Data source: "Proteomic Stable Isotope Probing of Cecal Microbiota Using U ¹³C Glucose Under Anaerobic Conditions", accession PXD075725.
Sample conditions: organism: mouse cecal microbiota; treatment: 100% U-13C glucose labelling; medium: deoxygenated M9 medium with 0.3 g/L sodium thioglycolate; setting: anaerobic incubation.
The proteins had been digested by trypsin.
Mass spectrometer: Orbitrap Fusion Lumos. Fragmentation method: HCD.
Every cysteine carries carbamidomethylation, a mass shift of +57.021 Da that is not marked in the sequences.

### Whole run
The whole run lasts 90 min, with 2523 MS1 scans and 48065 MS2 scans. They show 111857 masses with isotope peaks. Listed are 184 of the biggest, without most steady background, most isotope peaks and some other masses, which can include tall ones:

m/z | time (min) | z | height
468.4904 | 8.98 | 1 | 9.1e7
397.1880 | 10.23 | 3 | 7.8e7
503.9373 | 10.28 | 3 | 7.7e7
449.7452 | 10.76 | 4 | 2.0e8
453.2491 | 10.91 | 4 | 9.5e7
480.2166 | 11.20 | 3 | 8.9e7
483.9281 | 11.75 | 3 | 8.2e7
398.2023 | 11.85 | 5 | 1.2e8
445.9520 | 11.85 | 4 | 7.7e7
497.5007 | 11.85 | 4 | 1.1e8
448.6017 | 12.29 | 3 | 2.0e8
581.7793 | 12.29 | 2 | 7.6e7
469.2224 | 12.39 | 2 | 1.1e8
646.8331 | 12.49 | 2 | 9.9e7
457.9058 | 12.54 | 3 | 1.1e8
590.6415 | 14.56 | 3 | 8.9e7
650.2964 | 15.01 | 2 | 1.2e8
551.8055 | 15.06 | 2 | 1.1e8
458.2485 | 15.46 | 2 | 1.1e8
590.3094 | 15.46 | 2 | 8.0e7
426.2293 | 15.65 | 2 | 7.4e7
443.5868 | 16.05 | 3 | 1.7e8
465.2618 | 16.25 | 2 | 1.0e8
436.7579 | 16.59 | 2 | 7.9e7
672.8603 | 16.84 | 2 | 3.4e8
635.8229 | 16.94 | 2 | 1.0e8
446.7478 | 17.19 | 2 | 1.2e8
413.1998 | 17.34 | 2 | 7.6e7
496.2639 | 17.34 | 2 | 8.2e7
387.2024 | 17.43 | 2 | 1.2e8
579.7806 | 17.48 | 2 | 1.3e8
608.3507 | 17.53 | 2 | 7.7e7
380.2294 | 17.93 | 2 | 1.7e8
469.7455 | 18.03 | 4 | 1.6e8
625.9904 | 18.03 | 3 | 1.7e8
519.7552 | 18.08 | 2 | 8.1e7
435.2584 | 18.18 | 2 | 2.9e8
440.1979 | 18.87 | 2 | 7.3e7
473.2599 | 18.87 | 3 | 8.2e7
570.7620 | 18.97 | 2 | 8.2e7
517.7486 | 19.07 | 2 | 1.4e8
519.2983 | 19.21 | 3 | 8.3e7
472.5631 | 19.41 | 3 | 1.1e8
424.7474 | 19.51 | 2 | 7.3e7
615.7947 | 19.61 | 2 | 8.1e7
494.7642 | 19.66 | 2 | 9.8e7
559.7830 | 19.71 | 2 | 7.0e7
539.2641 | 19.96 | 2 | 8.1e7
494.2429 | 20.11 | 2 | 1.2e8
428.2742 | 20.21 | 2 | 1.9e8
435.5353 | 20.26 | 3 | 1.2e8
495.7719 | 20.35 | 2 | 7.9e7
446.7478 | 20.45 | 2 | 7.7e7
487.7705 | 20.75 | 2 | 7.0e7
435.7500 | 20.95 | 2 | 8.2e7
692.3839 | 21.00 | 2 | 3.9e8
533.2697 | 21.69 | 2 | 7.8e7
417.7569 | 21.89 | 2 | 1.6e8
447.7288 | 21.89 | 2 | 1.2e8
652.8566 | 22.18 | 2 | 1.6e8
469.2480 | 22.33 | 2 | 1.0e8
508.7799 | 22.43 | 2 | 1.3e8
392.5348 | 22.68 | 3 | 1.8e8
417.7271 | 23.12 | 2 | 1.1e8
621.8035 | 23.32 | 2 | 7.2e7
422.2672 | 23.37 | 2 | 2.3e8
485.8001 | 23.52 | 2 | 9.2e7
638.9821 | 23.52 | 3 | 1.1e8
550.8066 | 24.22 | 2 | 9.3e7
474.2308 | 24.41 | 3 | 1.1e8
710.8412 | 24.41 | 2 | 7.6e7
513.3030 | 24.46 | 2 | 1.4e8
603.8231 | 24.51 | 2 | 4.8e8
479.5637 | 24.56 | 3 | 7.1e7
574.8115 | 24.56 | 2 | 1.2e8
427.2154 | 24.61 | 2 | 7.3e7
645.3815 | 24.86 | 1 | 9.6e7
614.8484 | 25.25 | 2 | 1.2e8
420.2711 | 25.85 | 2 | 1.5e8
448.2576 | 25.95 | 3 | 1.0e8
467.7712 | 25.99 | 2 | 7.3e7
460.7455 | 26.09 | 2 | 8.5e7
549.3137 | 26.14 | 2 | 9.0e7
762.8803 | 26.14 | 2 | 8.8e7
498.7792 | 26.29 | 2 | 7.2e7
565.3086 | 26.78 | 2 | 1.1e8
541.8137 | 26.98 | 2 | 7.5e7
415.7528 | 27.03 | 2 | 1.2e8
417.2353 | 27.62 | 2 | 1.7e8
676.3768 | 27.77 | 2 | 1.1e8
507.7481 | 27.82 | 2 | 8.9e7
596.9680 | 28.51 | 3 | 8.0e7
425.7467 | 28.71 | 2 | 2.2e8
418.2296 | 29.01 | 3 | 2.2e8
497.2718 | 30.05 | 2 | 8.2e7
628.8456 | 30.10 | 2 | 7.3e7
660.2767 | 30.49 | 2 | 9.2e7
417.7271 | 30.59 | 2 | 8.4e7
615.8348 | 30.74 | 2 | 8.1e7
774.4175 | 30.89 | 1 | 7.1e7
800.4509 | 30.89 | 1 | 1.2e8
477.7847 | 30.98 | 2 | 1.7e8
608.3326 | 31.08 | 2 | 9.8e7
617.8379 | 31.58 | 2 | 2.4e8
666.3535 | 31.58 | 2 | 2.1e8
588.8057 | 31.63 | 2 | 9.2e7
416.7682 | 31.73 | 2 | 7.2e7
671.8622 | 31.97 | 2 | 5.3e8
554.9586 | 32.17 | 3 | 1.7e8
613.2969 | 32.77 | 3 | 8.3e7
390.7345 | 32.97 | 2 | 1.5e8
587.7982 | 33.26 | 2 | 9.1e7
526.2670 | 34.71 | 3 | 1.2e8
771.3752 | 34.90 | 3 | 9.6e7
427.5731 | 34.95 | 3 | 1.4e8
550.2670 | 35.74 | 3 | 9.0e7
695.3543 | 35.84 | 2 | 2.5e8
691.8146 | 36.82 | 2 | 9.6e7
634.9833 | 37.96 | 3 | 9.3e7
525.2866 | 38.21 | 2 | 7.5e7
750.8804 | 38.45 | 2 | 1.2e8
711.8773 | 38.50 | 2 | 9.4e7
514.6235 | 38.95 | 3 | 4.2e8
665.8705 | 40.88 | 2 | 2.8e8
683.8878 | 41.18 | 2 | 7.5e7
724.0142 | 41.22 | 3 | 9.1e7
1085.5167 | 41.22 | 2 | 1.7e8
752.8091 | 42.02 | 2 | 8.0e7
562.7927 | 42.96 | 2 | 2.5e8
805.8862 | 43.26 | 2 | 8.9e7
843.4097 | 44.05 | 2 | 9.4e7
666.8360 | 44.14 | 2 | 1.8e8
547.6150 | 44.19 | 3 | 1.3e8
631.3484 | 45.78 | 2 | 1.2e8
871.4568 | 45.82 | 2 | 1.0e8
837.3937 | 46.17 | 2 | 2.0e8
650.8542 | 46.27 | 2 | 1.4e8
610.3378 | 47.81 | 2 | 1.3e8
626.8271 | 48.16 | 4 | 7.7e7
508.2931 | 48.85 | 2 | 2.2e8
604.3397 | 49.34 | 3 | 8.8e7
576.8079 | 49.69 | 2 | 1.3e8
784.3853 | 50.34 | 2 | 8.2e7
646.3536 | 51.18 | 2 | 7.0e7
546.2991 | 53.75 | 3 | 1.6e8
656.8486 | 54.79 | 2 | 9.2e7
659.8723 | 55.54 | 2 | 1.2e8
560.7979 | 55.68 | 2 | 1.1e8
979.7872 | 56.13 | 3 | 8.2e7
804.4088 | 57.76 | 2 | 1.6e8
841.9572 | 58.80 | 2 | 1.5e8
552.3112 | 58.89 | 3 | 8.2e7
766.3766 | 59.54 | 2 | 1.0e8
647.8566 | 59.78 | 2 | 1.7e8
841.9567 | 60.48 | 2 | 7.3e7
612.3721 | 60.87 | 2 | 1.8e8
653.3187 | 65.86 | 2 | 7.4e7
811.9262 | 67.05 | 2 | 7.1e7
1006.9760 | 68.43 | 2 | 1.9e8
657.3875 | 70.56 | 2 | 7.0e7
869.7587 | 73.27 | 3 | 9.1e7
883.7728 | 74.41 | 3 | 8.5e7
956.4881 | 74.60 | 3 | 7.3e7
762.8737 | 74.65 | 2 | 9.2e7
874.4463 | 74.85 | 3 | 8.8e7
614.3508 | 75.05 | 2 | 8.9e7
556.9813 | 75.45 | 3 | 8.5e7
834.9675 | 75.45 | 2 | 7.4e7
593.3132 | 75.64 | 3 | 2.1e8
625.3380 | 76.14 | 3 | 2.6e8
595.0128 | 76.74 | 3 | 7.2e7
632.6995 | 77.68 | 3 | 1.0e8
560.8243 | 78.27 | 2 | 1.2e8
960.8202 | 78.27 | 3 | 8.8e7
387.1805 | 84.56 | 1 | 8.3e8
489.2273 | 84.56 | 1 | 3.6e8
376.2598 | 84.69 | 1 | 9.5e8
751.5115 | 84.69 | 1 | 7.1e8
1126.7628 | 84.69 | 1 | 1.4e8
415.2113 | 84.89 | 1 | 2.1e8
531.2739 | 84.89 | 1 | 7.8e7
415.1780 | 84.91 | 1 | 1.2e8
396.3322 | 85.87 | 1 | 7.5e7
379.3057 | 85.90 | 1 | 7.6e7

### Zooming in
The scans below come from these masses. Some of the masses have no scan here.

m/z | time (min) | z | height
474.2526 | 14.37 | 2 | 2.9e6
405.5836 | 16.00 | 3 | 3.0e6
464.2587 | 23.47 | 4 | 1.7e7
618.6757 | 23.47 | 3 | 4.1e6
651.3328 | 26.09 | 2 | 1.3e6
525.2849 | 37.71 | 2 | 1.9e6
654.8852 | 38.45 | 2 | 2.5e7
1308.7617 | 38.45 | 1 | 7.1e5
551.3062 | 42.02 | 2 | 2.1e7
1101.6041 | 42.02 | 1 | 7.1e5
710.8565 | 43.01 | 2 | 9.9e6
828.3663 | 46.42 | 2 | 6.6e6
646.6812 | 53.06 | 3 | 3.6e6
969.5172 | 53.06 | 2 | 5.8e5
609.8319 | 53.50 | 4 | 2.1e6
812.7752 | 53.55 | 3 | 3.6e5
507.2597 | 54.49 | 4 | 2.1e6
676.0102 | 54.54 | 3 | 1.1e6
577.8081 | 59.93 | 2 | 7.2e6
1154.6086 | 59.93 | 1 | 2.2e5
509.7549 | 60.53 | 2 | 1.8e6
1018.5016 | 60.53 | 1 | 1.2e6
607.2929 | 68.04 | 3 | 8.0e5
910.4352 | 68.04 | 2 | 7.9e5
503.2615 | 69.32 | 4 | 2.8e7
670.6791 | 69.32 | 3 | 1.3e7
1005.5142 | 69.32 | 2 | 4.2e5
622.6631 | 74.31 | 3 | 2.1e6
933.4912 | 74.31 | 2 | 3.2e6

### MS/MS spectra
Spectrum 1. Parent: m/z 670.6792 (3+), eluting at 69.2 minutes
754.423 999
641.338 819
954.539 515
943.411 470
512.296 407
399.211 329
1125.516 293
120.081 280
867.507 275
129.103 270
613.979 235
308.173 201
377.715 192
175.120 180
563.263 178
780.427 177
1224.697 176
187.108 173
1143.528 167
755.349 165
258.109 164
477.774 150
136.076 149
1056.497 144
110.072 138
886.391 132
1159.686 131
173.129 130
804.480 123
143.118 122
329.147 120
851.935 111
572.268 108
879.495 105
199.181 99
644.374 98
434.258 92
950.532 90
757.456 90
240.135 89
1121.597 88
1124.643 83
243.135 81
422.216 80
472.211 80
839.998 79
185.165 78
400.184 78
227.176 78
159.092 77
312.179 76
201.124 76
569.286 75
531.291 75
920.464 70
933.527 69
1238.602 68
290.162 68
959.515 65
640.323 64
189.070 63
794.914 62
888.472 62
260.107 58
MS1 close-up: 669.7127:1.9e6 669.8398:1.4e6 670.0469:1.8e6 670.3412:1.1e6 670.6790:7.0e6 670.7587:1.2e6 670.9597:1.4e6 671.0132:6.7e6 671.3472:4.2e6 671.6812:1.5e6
Labelled peaks: y6 at 754.423; y5 at 641.338; y8 at 954.539; b9 at 943.411; y4 at 512.296; y3 at 399.211; b11-H2O at 1125.516; F immonium at 120.081; y7 at 867.507; y16+++ at 613.979; b3 at 308.173; y6++ at 377.715; y1 at 175.120; b11-H2O++ at 563.263; b11 at 1143.528; b7 at 755.349; y8++ at 477.774; b10 at 1056.497; H immonium at 110.072; b8 at 886.391; internal LS-CO at 173.129; a2 at 143.118; y15++ at 851.935; b11++ at 572.268; internal IL-CO at 199.181; y7++ at 434.258; y10 at 1124.643; internal LE at 243.135; b4 at 422.216; b9++ at 472.211; internal IL at 227.176; y2 at 312.179; internal LS at 201.124; b5 at 569.286; y16++ at 920.464; b12-H2O at 1238.602; b3-H2O at 290.162; b6 at 640.323; y14++ at 794.914
Candidate: AVHNFADMGLSILEISHR
Conf.: confident, 99%
Other candidates: none close
Likely interfering peptide: MGAEAVYDLLTR, 2+, precursor 669.84. Ions: b2 at 189.070; b3 at 260.107; y6 at 780.427; y7 at 879.495; y8 at 950.532

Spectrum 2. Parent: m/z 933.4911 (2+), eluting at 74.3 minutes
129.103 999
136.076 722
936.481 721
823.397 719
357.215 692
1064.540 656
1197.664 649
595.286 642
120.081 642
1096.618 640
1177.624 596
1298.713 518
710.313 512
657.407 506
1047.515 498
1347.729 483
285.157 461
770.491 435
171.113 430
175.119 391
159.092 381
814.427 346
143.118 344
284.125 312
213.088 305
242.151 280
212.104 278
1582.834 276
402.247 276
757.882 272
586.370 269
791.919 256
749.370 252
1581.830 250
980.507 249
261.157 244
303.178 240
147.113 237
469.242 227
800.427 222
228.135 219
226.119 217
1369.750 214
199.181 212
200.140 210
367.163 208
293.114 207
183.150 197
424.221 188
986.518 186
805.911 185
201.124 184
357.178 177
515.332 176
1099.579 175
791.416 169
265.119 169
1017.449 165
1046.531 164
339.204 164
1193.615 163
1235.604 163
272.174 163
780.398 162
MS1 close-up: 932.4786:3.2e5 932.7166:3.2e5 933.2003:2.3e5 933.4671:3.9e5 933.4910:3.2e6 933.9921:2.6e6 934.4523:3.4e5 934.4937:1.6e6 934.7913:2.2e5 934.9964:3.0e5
Labelled peaks: Y immonium at 136.076; y11 at 1197.664; y10 at 1096.618; y12 at 1298.713; y7 at 657.407; b3 at 285.157; y8 at 770.491; b2 at 171.113; y1 at 175.119; a2 at 143.118; internal PDA at 284.125; y15 iso1 at 1582.834; y4 at 402.247; y6 at 586.370; y15++ iso1 at 791.919; y15 at 1581.830; y3 at 303.178; internal VGA at 228.135; y13 at 1369.750; y5 at 515.332; y15++ at 791.416
Candidate: VANPDATTYYLAAIVGAR
Conf.: confident, 99%
Other candidates: none close

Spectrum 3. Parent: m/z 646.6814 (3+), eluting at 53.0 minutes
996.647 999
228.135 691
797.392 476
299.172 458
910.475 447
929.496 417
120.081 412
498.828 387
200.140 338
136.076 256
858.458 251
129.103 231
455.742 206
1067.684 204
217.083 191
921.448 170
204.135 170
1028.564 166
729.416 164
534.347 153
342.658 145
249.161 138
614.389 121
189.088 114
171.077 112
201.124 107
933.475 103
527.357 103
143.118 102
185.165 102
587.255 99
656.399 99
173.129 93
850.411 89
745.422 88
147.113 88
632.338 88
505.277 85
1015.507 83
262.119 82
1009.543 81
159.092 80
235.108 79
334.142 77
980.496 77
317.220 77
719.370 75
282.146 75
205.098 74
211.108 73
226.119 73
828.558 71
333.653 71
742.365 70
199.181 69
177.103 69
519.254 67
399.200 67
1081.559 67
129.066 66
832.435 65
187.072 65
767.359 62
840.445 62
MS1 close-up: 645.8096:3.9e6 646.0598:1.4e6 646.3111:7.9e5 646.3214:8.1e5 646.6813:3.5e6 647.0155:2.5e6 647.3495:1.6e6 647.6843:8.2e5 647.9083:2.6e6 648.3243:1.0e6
Labelled peaks: b7 at 797.392; b8 at 910.475; y9 at 929.496; y8 at 858.458; y1-H2O at 129.103; b8++ at 455.742; y2 at 204.135; y10 at 1028.564; y7 at 729.416; b6++ at 342.658; y6 at 614.389; y5 at 527.357; b5 at 587.255; y1 at 147.113; b9++ at 505.277; b9 at 1009.543; b6-NH3++ at 334.142; y3 at 317.220; b6-H2O++ at 333.653; b7++ at 399.200; y8-H2O at 840.445
Candidate: NRNDSPILVAEDSPLLGK
Conf.: confident, 99%
Other candidates: none close

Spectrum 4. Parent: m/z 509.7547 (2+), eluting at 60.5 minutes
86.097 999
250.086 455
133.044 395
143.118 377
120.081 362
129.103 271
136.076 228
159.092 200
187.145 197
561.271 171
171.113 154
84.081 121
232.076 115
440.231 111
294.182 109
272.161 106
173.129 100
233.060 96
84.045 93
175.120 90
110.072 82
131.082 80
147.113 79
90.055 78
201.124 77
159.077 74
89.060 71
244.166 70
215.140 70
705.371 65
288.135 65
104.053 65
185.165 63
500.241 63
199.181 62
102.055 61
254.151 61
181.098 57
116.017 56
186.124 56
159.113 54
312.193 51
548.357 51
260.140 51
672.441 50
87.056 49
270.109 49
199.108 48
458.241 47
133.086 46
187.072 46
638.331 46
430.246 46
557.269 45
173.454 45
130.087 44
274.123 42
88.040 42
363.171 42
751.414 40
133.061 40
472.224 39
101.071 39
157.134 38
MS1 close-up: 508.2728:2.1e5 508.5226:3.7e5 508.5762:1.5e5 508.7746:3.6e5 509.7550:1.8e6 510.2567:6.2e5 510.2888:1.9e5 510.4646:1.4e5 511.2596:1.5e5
Labelled peaks: L/I immonium at 86.097; y2 at 250.086; C(cam) immonium at 133.044; a2 at 143.118; W immonium at 159.092; internal TI-CO at 187.145; y5 at 561.271; b2 at 171.113; y2-H2O at 232.076; b4-H2O at 440.231; internal PTI-H2O at 294.182; b3 at 272.161; internal VT-CO at 173.129; y1 at 90.055; internal VT at 201.124; a3 at 244.166; internal TI at 215.140; internal TW at 288.135; b3-H2O at 254.151; internal PT-H2O at 181.098; internal PTI at 312.193; internal TW-CO at 260.140; internal PT at 199.108; b4 at 458.241; b6-H2O at 638.331; a4 at 430.246; internal IC at 274.123; y3 at 363.171; b7-H2O at 751.414; internal PTIC at 472.224
Candidate: AVTWPTICA
Conf.: confident, 99%
Other candidates: none close

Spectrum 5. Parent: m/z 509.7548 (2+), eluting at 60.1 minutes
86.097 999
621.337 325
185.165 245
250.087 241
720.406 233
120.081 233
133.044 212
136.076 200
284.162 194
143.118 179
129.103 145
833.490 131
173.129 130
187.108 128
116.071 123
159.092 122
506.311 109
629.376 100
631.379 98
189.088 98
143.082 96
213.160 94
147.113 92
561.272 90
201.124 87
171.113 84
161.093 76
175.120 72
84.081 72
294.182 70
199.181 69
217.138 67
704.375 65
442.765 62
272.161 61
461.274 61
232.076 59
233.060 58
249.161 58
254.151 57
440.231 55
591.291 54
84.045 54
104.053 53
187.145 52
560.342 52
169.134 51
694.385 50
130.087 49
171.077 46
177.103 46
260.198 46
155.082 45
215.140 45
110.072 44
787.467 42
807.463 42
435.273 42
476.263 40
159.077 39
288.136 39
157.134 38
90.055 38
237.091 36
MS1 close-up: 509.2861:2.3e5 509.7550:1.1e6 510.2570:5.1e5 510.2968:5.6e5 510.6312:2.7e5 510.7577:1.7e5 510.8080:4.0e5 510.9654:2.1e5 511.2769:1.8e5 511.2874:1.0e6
Same precursor as scan 4 and at about the same time. The peaks in common include scan 4's b2, b3, y1, y2 and y5.
Labelled peaks: L/I immonium at 86.097; y2 at 250.087; C(cam) immonium at 133.044; a2 at 143.118; W immonium at 159.092; y5 at 561.272; b2 at 171.113; b3 at 272.161; y2-H2O at 232.076; b3-H2O at 254.151; b4-H2O at 440.231; y1 at 90.055
Candidate: AVTWPTICA
Conf.: leaning, 70%
Other candidates: other (doubtful, 30%)

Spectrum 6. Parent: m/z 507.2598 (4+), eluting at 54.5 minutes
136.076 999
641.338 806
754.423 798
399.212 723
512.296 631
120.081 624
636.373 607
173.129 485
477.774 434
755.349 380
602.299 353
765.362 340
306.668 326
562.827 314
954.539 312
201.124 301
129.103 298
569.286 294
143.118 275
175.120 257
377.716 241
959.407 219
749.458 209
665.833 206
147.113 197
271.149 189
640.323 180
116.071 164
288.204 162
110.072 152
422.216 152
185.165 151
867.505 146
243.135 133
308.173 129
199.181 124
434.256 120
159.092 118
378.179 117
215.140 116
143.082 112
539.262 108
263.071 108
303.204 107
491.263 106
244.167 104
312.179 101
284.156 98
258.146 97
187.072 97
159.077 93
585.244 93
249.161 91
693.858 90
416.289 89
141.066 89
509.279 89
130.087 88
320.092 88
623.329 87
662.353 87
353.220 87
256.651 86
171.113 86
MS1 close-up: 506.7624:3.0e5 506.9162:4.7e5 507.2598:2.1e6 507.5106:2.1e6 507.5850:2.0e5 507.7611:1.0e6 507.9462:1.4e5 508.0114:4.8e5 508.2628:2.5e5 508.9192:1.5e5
Relative to scan 1, this peptide measures about 15.99 Da heavier. Recurring here: that scan's y4, y5, y6, y6++, y7, y7++, y8 and y8++. Shifted by that mass: scan 1's b9 to 959.407.
Labelled peaks: y5 at 641.338; y6 at 754.423; y3 at 399.212; y4 at 512.296; F immonium at 120.081; internal LS-CO at 173.129; y8++ at 477.774; b7 at 755.349; y10++ at 562.827; y8 at 954.539; internal LS at 201.124; b5 at 569.286; a2 at 143.118; y1 at 175.120; y6++ at 377.716; b9 at 959.407; b6 at 640.323; H immonium at 110.072; b4 at 422.216; y7 at 867.505; internal LE at 243.135; b3 at 308.173; y7++ at 434.256; b7++ at 378.179; internal LE-CO at 215.140; internal DM[Oxidation] at 263.071; parent-CH4SO++++ at 491.263; y2 at 312.179; internal GLS at 258.146; internal AD at 187.072; internal AD-CO at 159.077; y12++ at 693.858; internal DM[Oxidation]G at 320.092; y5-H2O at 623.329; y4++ at 256.651; b2 at 171.113
Candidate: AVHNFADM[Oxidation]GLSILEISHR
Conf.: confident, 99%
Other candidates: none close

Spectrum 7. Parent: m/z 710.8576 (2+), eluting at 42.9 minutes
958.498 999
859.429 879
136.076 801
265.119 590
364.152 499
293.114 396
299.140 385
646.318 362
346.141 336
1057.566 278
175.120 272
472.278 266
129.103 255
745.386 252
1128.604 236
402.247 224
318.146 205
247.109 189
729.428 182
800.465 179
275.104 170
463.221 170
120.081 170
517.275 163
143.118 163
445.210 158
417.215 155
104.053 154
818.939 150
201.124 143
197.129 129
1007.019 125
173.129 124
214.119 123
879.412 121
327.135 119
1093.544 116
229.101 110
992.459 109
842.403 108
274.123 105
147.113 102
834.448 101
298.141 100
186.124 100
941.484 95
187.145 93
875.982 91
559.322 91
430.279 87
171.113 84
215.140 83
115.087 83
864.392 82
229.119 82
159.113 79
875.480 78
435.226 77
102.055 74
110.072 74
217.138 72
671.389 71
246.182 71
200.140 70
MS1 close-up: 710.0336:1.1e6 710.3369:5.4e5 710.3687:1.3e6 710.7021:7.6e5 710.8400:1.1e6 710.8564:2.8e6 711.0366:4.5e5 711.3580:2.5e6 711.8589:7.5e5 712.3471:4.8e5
Labelled peaks: y8 at 958.498; y7 at 859.429; Y immonium at 136.076; a2 at 265.119; b3 at 364.152; b2 at 293.114; y5 at 646.318; b3-H2O at 346.141; y9 at 1057.566; y1 at 175.120; y6 at 745.386; y10 at 1128.604; y3 at 402.247; b2-H2O at 275.104; b4 at 463.221; y4 at 517.275; internal AV-CO at 143.118; b4-H2O at 445.210; internal VE-CO at 201.124; internal VN at 214.119; y7-NH3 at 842.403; internal VN-CO at 186.124; internal AV at 171.113; internal VE at 229.119; a4 at 435.226; a1 at 102.055
Candidate: EYAVVNVEDLNR
Conf.: confident, 99%
Other candidates: none close

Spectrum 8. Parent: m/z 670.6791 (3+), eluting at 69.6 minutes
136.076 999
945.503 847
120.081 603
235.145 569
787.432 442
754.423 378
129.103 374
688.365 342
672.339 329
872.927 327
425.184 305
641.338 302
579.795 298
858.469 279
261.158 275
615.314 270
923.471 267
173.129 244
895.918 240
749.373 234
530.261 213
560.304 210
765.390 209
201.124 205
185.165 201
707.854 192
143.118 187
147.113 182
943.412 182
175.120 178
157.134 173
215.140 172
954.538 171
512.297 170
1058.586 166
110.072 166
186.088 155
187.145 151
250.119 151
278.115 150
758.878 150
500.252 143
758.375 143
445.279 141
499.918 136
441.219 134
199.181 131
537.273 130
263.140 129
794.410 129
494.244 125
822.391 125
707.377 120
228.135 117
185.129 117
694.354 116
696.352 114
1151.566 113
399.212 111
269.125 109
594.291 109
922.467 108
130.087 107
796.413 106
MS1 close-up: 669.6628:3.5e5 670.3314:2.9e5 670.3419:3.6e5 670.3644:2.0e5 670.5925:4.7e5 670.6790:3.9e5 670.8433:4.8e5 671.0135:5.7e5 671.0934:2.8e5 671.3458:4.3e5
Same precursor as scan 1 and at about the same time. Recurring here: that scan's b9, y1, y3, y4, y5, y6 and y8.
Labelled peaks: F immonium at 120.081; y6 at 754.423; y5 at 641.338; a2 at 143.118; b9 at 943.412; y1 at 175.120; y8 at 954.538; y4 at 512.297; H immonium at 110.072; y3 at 399.212
Candidate: AVHNFADMGLSILEISHR
Conf.: fairly confident, 90%
Other candidates: none close

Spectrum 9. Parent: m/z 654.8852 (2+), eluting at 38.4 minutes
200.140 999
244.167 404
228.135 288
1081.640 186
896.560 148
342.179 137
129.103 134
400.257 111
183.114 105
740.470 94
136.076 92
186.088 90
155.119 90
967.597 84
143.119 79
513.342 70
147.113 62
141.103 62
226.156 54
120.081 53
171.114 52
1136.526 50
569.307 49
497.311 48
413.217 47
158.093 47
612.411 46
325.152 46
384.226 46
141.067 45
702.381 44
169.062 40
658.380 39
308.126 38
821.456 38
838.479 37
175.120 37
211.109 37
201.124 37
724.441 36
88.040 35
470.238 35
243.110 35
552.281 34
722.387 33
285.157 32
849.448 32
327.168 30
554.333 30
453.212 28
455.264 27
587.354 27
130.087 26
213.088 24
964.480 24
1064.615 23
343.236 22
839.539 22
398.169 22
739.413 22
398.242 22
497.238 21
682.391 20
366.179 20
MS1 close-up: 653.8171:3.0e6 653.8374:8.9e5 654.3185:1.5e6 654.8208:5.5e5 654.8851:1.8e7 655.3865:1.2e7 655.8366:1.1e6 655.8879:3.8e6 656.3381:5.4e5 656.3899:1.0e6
Labelled peaks: a2 at 200.140; y2 at 244.167; b2 at 228.135; y11 at 1081.640; y9 at 896.560; b3 at 342.179; y1-H2O at 129.103; y4 at 400.257; y7 at 740.470; internal NA at 186.088; y10 at 967.597; y5 at 513.342; y1 at 147.113; y2-H2O at 226.156; b6 at 569.307; b4 at 413.217; internal NA-CO at 158.093; y6 at 612.411; b3-NH3 at 325.152; internal GVQV at 384.226; b2-NH3 at 211.109; b5 at 470.238; internal NAG at 243.110; b6-NH3 at 552.281; internal GVQ at 285.157; b5-NH3 at 453.212; y1-NH3 at 130.087; y11-NH3 at 1064.615; y3 at 343.236; y8 at 839.539; internal QVIG at 398.242
Candidate: NINAGVQVIGVPK
Conf.: confident, 99%
Other candidates: none close
Likely interfering peptide: VAGDDFDEALVR, 2+, precursor 653.82. Ions: b2 at 171.114; y1 at 175.120; y5 at 587.354; y6 at 702.381; y7 at 849.448; y8 at 964.480; y10 at 1136.526

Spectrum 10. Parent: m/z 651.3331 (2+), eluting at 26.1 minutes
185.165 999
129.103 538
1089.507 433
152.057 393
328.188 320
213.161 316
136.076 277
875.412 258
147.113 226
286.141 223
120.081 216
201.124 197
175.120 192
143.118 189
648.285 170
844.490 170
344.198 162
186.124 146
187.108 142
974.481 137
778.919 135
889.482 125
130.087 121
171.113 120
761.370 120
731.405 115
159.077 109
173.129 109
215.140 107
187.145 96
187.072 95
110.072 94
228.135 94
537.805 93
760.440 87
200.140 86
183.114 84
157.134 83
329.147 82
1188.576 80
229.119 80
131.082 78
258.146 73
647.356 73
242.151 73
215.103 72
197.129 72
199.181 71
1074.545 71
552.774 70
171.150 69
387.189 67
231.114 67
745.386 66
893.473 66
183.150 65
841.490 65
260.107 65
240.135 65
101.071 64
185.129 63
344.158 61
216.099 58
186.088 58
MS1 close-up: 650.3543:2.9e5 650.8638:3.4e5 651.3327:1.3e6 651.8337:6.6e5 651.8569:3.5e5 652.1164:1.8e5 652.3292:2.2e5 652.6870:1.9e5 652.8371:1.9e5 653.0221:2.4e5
Labelled peaks: a2 at 185.165; y1-H2O at 129.103; y9 at 1089.507; b3 at 328.188; b2 at 213.161; y7 at 875.412; y1 at 147.113; y5 at 648.285; y8 at 974.481; y1-NH3 at 130.087; y6 at 761.370; internal DVN at 329.147; y10 at 1188.576; y2-H2O at 258.146; y3-H2O at 387.189
Candidate: IVDVNLNEEEK
Conf.: confident, 99%
Other candidates: none close

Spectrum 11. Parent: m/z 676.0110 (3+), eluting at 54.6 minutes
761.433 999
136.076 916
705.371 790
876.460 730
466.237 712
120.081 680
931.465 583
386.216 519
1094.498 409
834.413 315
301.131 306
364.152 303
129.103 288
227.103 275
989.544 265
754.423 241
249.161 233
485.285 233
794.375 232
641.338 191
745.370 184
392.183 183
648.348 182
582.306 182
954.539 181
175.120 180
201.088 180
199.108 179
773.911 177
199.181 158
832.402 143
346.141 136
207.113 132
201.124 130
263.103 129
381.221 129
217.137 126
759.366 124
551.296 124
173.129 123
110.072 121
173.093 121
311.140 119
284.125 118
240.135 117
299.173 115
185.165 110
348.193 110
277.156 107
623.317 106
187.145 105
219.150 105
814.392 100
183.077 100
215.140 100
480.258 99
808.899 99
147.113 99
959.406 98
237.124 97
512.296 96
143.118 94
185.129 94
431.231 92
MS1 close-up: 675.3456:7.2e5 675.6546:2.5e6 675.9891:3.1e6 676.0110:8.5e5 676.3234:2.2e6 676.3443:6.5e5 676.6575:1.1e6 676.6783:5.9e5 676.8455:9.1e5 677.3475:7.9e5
The same neutral mass as scan 6, at another charge and at about the same time. Recurring here: scan 6's b9, y1, y4, y5, y6 and y8.
Labelled peaks: F immonium at 120.081; y6 at 754.423; y5 at 641.338; y8 at 954.539; y1 at 175.120; H immonium at 110.072; b9 at 959.406; y4 at 512.296; a2 at 143.118
Candidate: AVHNFADM[Oxidation]GLSILEISHR
Conf.: fairly confident, 90%
Other candidates: none close

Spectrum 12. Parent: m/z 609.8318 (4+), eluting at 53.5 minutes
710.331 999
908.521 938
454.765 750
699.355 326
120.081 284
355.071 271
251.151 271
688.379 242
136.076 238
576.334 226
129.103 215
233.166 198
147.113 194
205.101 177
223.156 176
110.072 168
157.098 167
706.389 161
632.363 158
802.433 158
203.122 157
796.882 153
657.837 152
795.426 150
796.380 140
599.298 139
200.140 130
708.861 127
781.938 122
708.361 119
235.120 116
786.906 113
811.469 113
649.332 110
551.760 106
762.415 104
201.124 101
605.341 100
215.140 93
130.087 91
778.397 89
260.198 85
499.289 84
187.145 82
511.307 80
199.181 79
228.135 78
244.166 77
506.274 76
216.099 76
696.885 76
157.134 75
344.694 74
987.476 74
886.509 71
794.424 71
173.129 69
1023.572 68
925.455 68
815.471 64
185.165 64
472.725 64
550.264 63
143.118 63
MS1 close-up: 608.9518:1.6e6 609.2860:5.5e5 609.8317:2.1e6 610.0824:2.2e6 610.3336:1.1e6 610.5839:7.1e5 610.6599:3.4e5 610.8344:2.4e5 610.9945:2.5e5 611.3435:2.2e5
Labelled peaks: b6 at 710.331; y8 at 908.521; y8++ at 454.765; b13-H2O++ at 699.355; b2 at 251.151; y16+++ at 576.334; y1-H2O at 129.103; y1 at 147.113; a2 at 223.156; H immonium at 110.072; b12++ at 657.837; b11-H2O++ at 599.298; b13++ iso1 at 708.861; b13++ at 708.361; internal PH at 235.120; y7 at 811.469; internal PSDHLV at 649.332; b10++ at 551.760; internal SI at 201.124; internal PHASIV at 605.341; internal TL at 215.140; y1-NH3 at 130.087; y2 at 260.198; internal TL-CO at 187.145; y9++ at 511.307; internal PHASI at 506.274; internal SI-CO at 173.129; y15++ at 815.471; b8++ at 472.725; internal PSDHL at 550.264
Candidate: HICALDPHASIVTLPSDHLVLK
Conf.: confident, 99%
Other candidates: none close

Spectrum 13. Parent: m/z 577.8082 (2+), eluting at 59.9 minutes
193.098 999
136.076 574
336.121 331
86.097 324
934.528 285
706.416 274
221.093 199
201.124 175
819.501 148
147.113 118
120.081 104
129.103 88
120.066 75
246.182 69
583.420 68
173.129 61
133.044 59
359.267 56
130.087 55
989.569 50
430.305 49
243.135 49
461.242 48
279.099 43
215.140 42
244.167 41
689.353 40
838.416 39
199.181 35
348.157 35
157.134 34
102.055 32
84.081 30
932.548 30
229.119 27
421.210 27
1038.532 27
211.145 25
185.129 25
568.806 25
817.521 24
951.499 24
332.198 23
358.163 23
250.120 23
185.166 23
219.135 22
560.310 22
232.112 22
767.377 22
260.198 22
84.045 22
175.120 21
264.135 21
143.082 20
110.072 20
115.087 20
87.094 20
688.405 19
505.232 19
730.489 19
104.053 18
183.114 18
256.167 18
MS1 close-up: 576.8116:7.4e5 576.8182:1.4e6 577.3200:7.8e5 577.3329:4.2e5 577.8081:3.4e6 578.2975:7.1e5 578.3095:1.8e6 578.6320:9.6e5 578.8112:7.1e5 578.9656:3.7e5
Labelled peaks: a2 at 193.098; Y immonium at 136.076; b3 at 336.121; L/I immonium at 86.097; y8 at 934.528; y6 at 706.416; b2 at 221.093; internal DI-CO at 201.124; y7 at 819.501; y1 at 147.113; F immonium at 120.081; y1-H2O at 129.103; y2 at 246.182; y3 at 359.267; y1-NH3 at 130.087; y4 at 430.305; internal IE at 243.135; internal IEFA at 461.242; internal YD at 279.099; internal IE-CO at 215.140; internal EFA at 348.157; internal AL-CO at 157.134; E immonium at 102.055; K-NH3 immonium at 84.081; internal DI at 229.119; internal AL at 185.129; parent-H2O++ at 568.806; internal FAL at 332.198; internal DIE at 358.163; E-H2O immonium at 84.045; y6-H2O at 688.405; internal DIEF at 505.232
Candidate: GYDIEFALVK
Conf.: confident, 99%
Other candidates: none close
Likely interfering peptide: YGDSFPLLIK, 2+, precursor 576.82. Ions: y2 at 260.198; y5 at 583.420; y6 at 730.489; y7 at 817.521; y8 at 932.548; y9 at 989.569

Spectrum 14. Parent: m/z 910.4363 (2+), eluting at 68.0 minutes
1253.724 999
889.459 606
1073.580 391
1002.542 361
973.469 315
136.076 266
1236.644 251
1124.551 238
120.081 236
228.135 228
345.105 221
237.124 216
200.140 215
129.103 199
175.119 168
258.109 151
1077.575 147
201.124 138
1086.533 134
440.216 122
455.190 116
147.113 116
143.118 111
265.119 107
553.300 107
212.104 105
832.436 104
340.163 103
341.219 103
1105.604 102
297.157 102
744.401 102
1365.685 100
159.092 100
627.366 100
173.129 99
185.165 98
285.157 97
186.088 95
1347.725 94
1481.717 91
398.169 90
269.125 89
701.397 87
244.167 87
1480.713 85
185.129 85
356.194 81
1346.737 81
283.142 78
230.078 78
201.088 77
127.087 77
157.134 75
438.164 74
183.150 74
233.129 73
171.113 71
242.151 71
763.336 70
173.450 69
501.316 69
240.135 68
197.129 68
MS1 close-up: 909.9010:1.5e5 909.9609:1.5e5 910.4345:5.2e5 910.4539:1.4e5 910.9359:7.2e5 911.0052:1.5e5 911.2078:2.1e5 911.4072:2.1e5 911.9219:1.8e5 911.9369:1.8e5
Labelled peaks: y9 at 889.459; y11 at 1073.580; y10 at 1002.542; Y immonium at 136.076; y12 at 1236.644; y1 at 175.119; b5 at 455.190; y8 at 832.436; b4 at 340.163; y13 at 1365.685; y14 iso1 at 1481.717; internal PNAD at 398.169; b3 at 269.125; y7 at 701.397; y14 at 1480.713; internal PNA at 283.142; a2 at 127.087; b5-NH3 at 438.164; internal ALG at 242.151; y5 at 501.316
Candidate: GPNADEYALGMAELAAAR
Conf.: confident, 99%
Other candidates: none close

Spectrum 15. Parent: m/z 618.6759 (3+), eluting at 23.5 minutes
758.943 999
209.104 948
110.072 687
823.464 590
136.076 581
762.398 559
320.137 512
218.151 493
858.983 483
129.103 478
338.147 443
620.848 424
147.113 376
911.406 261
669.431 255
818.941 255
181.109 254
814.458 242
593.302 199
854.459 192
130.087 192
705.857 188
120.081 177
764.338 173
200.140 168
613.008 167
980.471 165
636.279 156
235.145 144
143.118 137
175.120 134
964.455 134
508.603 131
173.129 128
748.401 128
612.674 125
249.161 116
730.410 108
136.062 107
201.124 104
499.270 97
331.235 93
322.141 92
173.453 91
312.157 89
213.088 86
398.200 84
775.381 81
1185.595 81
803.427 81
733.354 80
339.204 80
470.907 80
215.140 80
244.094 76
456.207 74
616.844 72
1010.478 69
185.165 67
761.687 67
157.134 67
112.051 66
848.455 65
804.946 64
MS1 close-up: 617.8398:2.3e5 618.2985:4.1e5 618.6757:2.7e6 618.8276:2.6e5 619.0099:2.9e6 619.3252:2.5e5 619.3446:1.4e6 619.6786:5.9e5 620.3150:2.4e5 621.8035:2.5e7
Labelled peaks: y15++ at 758.943; b2 at 209.104; H immonium at 110.072; y16++ at 823.464; b15++ at 762.398; b3-H2O at 320.137; y2 at 218.151; y17++ at 858.983; y1-H2O at 129.103; b3 at 338.147; y1 at 147.113; y7 at 669.431; b16++ at 818.941; a2 at 181.109; y16-H2O++ at 814.458; b11++ at 593.302; b17++ at 854.459; y1-NH3 at 130.087; b14++ at 705.857; F immonium at 120.081; y2-H2O at 200.140; parent-NH3+++ at 613.008; parent-H2O+++ at 612.674; y2-NH3 at 201.124; y3 at 331.235; b7++ at 398.200; b11 at 1185.595; internal PAGL at 339.204
Candidate: HAEPGFRPGHVPAGLIAK
Conf.: confident, 99%
Other candidates: none close

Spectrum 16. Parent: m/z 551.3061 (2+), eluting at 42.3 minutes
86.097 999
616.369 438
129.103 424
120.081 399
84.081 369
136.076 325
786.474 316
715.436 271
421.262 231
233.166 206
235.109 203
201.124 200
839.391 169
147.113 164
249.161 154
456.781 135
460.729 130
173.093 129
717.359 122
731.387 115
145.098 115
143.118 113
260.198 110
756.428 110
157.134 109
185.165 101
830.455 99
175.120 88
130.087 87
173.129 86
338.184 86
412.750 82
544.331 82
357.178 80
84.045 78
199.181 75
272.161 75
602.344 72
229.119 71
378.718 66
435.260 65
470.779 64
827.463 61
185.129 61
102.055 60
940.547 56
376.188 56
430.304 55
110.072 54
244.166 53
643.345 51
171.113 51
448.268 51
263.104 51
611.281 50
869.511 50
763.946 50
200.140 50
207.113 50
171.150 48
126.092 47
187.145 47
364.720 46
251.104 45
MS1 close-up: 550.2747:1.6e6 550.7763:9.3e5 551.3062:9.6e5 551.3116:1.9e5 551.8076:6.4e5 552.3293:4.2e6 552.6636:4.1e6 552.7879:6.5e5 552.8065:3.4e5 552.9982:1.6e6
Labelled peaks: L/I immonium at 86.097; b2 at 173.093; y6 at 731.387; a2 at 145.098; y7 at 830.455; y1 at 175.120; E-H2O immonium at 84.045; b3 at 272.161; y5 at 602.344; E immonium at 102.055; a3 at 244.166
Candidate: TAVVEGLAWR
Conf.: confident, 98%
Other candidates: none close

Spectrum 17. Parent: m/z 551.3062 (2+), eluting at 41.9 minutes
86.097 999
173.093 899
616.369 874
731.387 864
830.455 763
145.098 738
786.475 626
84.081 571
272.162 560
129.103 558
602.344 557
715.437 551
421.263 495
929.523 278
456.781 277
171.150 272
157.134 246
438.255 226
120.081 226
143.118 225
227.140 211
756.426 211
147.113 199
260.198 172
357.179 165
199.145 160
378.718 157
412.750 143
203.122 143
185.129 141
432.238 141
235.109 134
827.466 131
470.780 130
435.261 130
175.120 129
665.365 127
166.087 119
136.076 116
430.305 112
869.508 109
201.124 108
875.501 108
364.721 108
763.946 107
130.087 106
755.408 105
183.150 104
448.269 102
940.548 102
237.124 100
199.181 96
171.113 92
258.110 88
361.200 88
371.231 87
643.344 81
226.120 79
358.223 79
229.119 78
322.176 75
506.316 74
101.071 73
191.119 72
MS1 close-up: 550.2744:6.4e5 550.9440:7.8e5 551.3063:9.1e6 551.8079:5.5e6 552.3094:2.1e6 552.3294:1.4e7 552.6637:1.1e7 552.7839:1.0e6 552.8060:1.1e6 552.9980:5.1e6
The same precursor as scan 16 and at about the same time. The peaks in common include scan 16's b2, b3, y1, y5, y6 and y7.
Labelled peaks: L/I immonium at 86.097; b2 at 173.093; y6 at 731.387; y7 at 830.455; a2 at 145.098; b3 at 272.162; y5 at 602.344; y8 at 929.523; y3 at 432.238; y1 at 175.120; y2 at 361.200; b4 at 371.231
Candidate: TAVVEGLAWR
Conf.: confident, 99%
Other candidates: none close

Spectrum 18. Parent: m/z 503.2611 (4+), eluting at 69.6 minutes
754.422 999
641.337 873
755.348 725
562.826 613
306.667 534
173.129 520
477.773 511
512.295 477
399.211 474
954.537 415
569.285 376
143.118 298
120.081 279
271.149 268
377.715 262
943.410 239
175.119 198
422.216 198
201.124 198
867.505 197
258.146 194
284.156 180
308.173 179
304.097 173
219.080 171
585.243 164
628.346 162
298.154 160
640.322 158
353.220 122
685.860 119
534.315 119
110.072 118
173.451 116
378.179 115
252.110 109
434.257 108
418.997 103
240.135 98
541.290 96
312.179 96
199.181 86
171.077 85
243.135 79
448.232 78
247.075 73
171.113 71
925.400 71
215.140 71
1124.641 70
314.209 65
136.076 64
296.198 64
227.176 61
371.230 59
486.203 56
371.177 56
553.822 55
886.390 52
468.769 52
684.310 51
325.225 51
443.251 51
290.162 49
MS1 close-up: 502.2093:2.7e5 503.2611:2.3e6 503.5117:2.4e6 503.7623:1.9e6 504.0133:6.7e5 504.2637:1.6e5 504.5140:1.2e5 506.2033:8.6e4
The same neutral mass as scan 8, in a different charge state and at about the same time. Recurring here: that scan's b9, y1, y3, y4, y5, y6 and y8.
Labelled peaks: y6 at 754.422; y5 at 641.337; b7 at 755.348; y10++ at 562.826; internal LS-CO at 173.129; y8++ at 477.773; y4 at 512.295; y3 at 399.211; y8 at 954.537; b5 at 569.285; a2 at 143.118; F immonium at 120.081; y6++ at 377.715; b9 at 943.410; y1 at 175.119; b4 at 422.216; internal LS at 201.124; y7 at 867.505; internal GLS at 258.146; b3 at 308.173; internal DMG at 304.097; internal DM-CO at 219.080; y11++ at 628.346; b6 at 640.322; y12++ at 685.860; y9++ at 534.315; H immonium at 110.072; b7++ at 378.179; internal HN at 252.110; y7++ at 434.257; internal GLS-H2O at 240.135; a5 at 541.290; y2 at 312.179; internal IL-CO at 199.181; internal LE at 243.135; internal DM at 247.075; b2 at 171.113; b9-H2O at 925.400; internal LE-CO at 215.140; y10 at 1124.641; internal LSI at 314.209; internal LSI-H2O at 296.198; internal IL at 227.176; internal GLSI at 371.230; y10-H2O++ at 553.822; b8 at 886.390; y8-H2O++ at 468.769; internal SILE at 443.251; b3-H2O at 290.162
Candidate: AVHNFADMGLSILEISHR
Conf.: confident, 99%
Other candidates: none close

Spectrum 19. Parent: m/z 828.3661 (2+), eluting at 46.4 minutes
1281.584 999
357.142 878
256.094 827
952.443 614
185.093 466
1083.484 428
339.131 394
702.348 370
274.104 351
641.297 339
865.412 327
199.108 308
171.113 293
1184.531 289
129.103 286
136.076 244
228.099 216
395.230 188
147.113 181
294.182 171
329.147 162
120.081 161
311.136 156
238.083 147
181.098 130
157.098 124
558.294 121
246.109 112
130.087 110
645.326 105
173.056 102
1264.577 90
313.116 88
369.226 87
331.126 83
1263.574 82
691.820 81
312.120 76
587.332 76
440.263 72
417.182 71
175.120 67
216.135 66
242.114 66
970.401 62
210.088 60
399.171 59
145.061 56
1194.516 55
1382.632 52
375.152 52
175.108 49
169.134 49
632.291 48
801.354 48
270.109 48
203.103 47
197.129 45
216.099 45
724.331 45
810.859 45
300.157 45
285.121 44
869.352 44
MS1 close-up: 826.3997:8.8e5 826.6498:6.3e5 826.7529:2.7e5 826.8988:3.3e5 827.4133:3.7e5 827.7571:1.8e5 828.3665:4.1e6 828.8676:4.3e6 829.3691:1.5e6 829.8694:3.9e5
Labelled peaks: y11 at 1281.584; b4-H2O at 357.142; b3-H2O at 256.094; y8 at 952.443; internal TT-H2O at 185.093; y9 at 1083.484; y6 at 702.348; b3 at 274.104; y11++ at 641.297; y7 at 865.412; internal TP at 199.108; internal TP-CO at 171.113; y10 at 1184.531; y1-H2O at 129.103; Y immonium at 136.076; y3 at 395.230; y1 at 147.113; y2 at 294.182; F immonium at 120.081; internal TP-H2O at 181.098; y4 at 558.294; a3 at 246.109; y1-NH3 at 130.087; y5 at 645.326; b2 at 173.056; y11-H2O iso1 at 1264.577; y11-H2O at 1263.574; y12++ at 691.820; internal PTMS at 417.182; a2 at 145.061; y12 at 1382.632; b4 at 375.152; internal TT-CO at 175.108; y11-H2O++ at 632.291; internal TT at 203.103; internal TTP at 300.157
Candidate: DGTTPTMSYGSYTFK
Conf.: confident, 99%
Other candidates: none close

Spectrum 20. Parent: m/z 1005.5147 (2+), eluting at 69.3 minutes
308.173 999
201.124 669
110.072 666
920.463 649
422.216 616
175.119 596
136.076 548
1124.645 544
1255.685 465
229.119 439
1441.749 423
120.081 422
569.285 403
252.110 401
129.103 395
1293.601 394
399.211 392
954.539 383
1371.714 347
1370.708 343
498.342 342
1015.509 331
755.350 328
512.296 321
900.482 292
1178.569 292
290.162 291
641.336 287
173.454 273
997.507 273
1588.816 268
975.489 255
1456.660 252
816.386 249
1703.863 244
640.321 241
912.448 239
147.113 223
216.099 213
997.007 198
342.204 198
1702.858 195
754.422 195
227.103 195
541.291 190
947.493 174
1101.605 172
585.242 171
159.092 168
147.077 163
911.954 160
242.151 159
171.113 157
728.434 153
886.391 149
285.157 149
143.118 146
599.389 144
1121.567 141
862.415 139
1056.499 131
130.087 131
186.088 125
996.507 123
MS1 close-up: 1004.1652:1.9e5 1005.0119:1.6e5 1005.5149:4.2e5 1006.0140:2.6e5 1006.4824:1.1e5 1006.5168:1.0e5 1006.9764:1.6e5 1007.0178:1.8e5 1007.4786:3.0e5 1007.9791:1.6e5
The same neutral mass as scan 18, in a different charge state and at about the same time. Shared peaks include scan 18's b8, y1, y3, y4, y5, y6, y8 and y10.
Labelled peaks: b3 at 308.173; internal LS at 201.124; H immonium at 110.072; y16++ at 920.463; b4 at 422.216; y1 at 175.119; y10 at 1124.645; y11 at 1255.685; y13 at 1441.749; F immonium at 120.081; b5 at 569.285; internal HN at 252.110; y3 at 399.211; y8 at 954.539; y12 iso1 at 1371.714; y12 at 1370.708; b7 at 755.350; y4 at 512.296; b3-H2O at 290.162; y5 at 641.336; parent-NH3++ iso1 at 997.507; y14 at 1588.816; y15 iso1 at 1703.863; b6 at 640.321; y16-NH3++ iso1 at 912.448; parent-NH3++ at 997.007; y15 at 1702.858; y6 at 754.422; a5 at 541.291; y16-NH3++ at 911.954; b2 at 171.113; b8 at 886.391; a2 at 143.118; b10 at 1056.499; parent-H2O++ at 996.507
Candidate: AVHNFADMGLSILEISHR
Conf.: confident, 99%
Other candidates: none close

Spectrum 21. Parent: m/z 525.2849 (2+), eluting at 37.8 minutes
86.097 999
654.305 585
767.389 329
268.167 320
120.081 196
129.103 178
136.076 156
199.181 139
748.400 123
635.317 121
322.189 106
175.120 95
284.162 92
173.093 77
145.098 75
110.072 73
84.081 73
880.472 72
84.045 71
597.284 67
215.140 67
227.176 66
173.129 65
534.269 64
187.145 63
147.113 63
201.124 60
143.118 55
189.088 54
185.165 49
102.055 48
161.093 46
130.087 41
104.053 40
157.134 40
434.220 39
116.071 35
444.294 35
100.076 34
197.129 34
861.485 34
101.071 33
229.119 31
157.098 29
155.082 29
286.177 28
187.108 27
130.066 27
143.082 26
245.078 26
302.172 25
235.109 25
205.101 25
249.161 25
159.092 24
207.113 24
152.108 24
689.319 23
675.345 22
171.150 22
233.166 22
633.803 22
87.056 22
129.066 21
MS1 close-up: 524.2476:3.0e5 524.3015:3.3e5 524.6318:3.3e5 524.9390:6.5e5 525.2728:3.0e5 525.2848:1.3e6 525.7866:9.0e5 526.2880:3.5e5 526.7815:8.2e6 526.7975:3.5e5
Labelled peaks: L/I immonium at 86.097; F immonium at 120.081; y6 at 748.400; y5 at 635.317; y2 at 322.189; y1 at 175.120; b3-H2O at 284.162; y4 at 534.269; b2 at 189.088; a2 at 161.093; y7 at 861.485; b3 at 302.172
Candidate: TSIITPDFR
Conf.: fairly confident, 90%
Other candidates: none close

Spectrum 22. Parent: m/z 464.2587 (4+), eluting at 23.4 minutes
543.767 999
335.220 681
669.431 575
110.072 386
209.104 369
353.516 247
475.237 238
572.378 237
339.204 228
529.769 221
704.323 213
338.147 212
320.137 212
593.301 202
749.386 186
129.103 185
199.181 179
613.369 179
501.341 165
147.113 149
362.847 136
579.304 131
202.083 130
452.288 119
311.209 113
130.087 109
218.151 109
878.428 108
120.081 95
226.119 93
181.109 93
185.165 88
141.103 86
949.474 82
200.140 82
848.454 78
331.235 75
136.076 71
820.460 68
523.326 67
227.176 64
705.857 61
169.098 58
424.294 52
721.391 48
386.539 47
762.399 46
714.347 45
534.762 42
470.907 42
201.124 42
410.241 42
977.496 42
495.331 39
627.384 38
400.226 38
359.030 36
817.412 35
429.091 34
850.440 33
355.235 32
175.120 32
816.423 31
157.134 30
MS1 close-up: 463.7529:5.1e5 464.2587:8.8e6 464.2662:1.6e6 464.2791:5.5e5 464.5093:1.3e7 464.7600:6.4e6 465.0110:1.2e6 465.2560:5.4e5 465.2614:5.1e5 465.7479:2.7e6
Same neutral mass as scan 15, at another charge and at about the same time. Shared peaks include that scan's b3, b11++, b14++, b15++, y1, y2, y3 and y7.
Labelled peaks: b10++ at 543.767; y7++ at 335.220; y7 at 669.431; H immonium at 110.072; b2 at 209.104; b9++ at 475.237; y6 at 572.378; internal PAGL at 339.204; b3 at 338.147; b3-H2O at 320.137; b11++ at 593.301; y1-H2O at 129.103; internal LI-CO at 199.181; y5 at 501.341; y1 at 147.113; b10+++ at 362.847; internal PAGLI at 452.288; y1-NH3 at 130.087; y2 at 218.151; F immonium at 120.081; internal PAG at 226.119; a2 at 181.109; internal PA-CO at 141.103; b9 at 949.474; y2-H2O at 200.140; y3 at 331.235; internal PAGLIA at 523.326; internal LI at 227.176; b14++ at 705.857; internal PA at 169.098; b15++ at 762.399; b10-H2O++ at 534.762; b14+++ at 470.907; y2-NH3 at 201.124; internal AGLI at 355.235
Candidate: HAEPGFRPGHVPAGLIAK
Conf.: confident, 99%
Other candidates: none close

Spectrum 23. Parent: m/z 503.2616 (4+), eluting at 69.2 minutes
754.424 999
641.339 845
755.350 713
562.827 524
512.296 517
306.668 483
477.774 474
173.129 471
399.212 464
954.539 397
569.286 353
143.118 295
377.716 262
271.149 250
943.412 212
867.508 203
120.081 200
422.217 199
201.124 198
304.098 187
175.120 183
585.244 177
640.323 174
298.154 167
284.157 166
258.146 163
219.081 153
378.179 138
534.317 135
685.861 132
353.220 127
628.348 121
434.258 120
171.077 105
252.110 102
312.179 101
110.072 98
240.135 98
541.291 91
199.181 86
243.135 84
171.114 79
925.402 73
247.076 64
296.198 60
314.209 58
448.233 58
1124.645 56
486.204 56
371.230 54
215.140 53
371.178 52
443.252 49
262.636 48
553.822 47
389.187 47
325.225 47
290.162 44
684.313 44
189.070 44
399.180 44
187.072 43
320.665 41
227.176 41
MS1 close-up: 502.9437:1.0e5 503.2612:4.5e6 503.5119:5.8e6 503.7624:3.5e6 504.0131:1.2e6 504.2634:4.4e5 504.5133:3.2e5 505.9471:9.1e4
Same neutral mass as scan 1, at another charge and at about the same time. Shared peaks include that scan's y5, y6, y6++, y7, y7++, y8, y8++ and y10.
Labelled peaks: y6 at 754.424; y5 at 641.339; b7 at 755.350; y10++ at 562.827; y4 at 512.296; y8++ at 477.774; internal LS-CO at 173.129; y3 at 399.212; y8 at 954.539; b5 at 569.286; a2 at 143.118; y6++ at 377.716; b9 at 943.412; y7 at 867.508; F immonium at 120.081; b4 at 422.217; internal LS at 201.124; internal DMG at 304.098; y1 at 175.120; b6 at 640.323; internal GLS at 258.146; internal DM-CO at 219.081; b7++ at 378.179; y9++ at 534.317; y12++ at 685.861; y11++ at 628.348; y7++ at 434.258; internal HN at 252.110; y2 at 312.179; H immonium at 110.072; internal GLS-H2O at 240.135; a5 at 541.291; internal IL-CO at 199.181; internal LE at 243.135; b2 at 171.114; b9-H2O at 925.402; internal DM at 247.076; internal LSI-H2O at 296.198; internal LSI at 314.209; y10 at 1124.645; internal GLSI at 371.230; internal LE-CO at 215.140; internal SILE at 443.252; y10-H2O++ at 553.822; internal MGLS at 389.187; b3-H2O at 290.162; internal MG at 189.070; internal HNF at 399.180; internal AD at 187.072; b6++ at 320.665; internal IL at 227.176
Candidate: AVHNFADMGLSILEISHR
Conf.: confident, 99%
Other candidates: none close

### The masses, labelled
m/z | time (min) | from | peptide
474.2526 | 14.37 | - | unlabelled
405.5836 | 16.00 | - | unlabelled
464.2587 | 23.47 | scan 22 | HAEPGFRPGHVPAGLIAK
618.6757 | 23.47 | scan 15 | HAEPGFRPGHVPAGLIAK
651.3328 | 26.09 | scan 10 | IVDVNLNEEEK
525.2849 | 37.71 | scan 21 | TSIITPDFR
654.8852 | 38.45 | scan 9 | NINAGVQVIGVPK
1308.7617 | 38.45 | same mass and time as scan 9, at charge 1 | NINAGVQVIGVPK
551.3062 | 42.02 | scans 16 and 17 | TAVVEGLAWR
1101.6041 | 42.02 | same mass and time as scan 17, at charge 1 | TAVVEGLAWR
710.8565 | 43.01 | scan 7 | EYAVVNVEDLNR
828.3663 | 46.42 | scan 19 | DGTTPTMSYGSYTFK
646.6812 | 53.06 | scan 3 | NRNDSPILVAEDSPLLGK
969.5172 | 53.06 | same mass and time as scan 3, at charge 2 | NRNDSPILVAEDSPLLGK
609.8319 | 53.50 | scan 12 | HICALDPHASIVTLPSDHLVLK
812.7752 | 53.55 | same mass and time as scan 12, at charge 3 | HICALDPHASIVTLPSDHLVLK
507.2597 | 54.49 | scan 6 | AVHNFADM[Oxidation]GLSILEISHR
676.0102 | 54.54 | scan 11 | AVHNFADM[Oxidation]GLSILEISHR
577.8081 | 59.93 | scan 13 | GYDIEFALVK
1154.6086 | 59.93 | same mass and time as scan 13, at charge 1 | GYDIEFALVK
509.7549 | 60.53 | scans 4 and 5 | AVTWPTICA
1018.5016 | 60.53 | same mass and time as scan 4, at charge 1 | AVTWPTICA
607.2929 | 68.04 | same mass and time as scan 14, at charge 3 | GPNADEYALGMAELAAAR
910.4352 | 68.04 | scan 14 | GPNADEYALGMAELAAAR
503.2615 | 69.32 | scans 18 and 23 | AVHNFADMGLSILEISHR
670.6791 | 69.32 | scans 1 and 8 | AVHNFADMGLSILEISHR
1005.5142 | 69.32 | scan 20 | AVHNFADMGLSILEISHR
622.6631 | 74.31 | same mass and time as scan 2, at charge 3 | VANPDATTYYLAAIVGAR
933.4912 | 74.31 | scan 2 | VANPDATTYYLAAIVGAR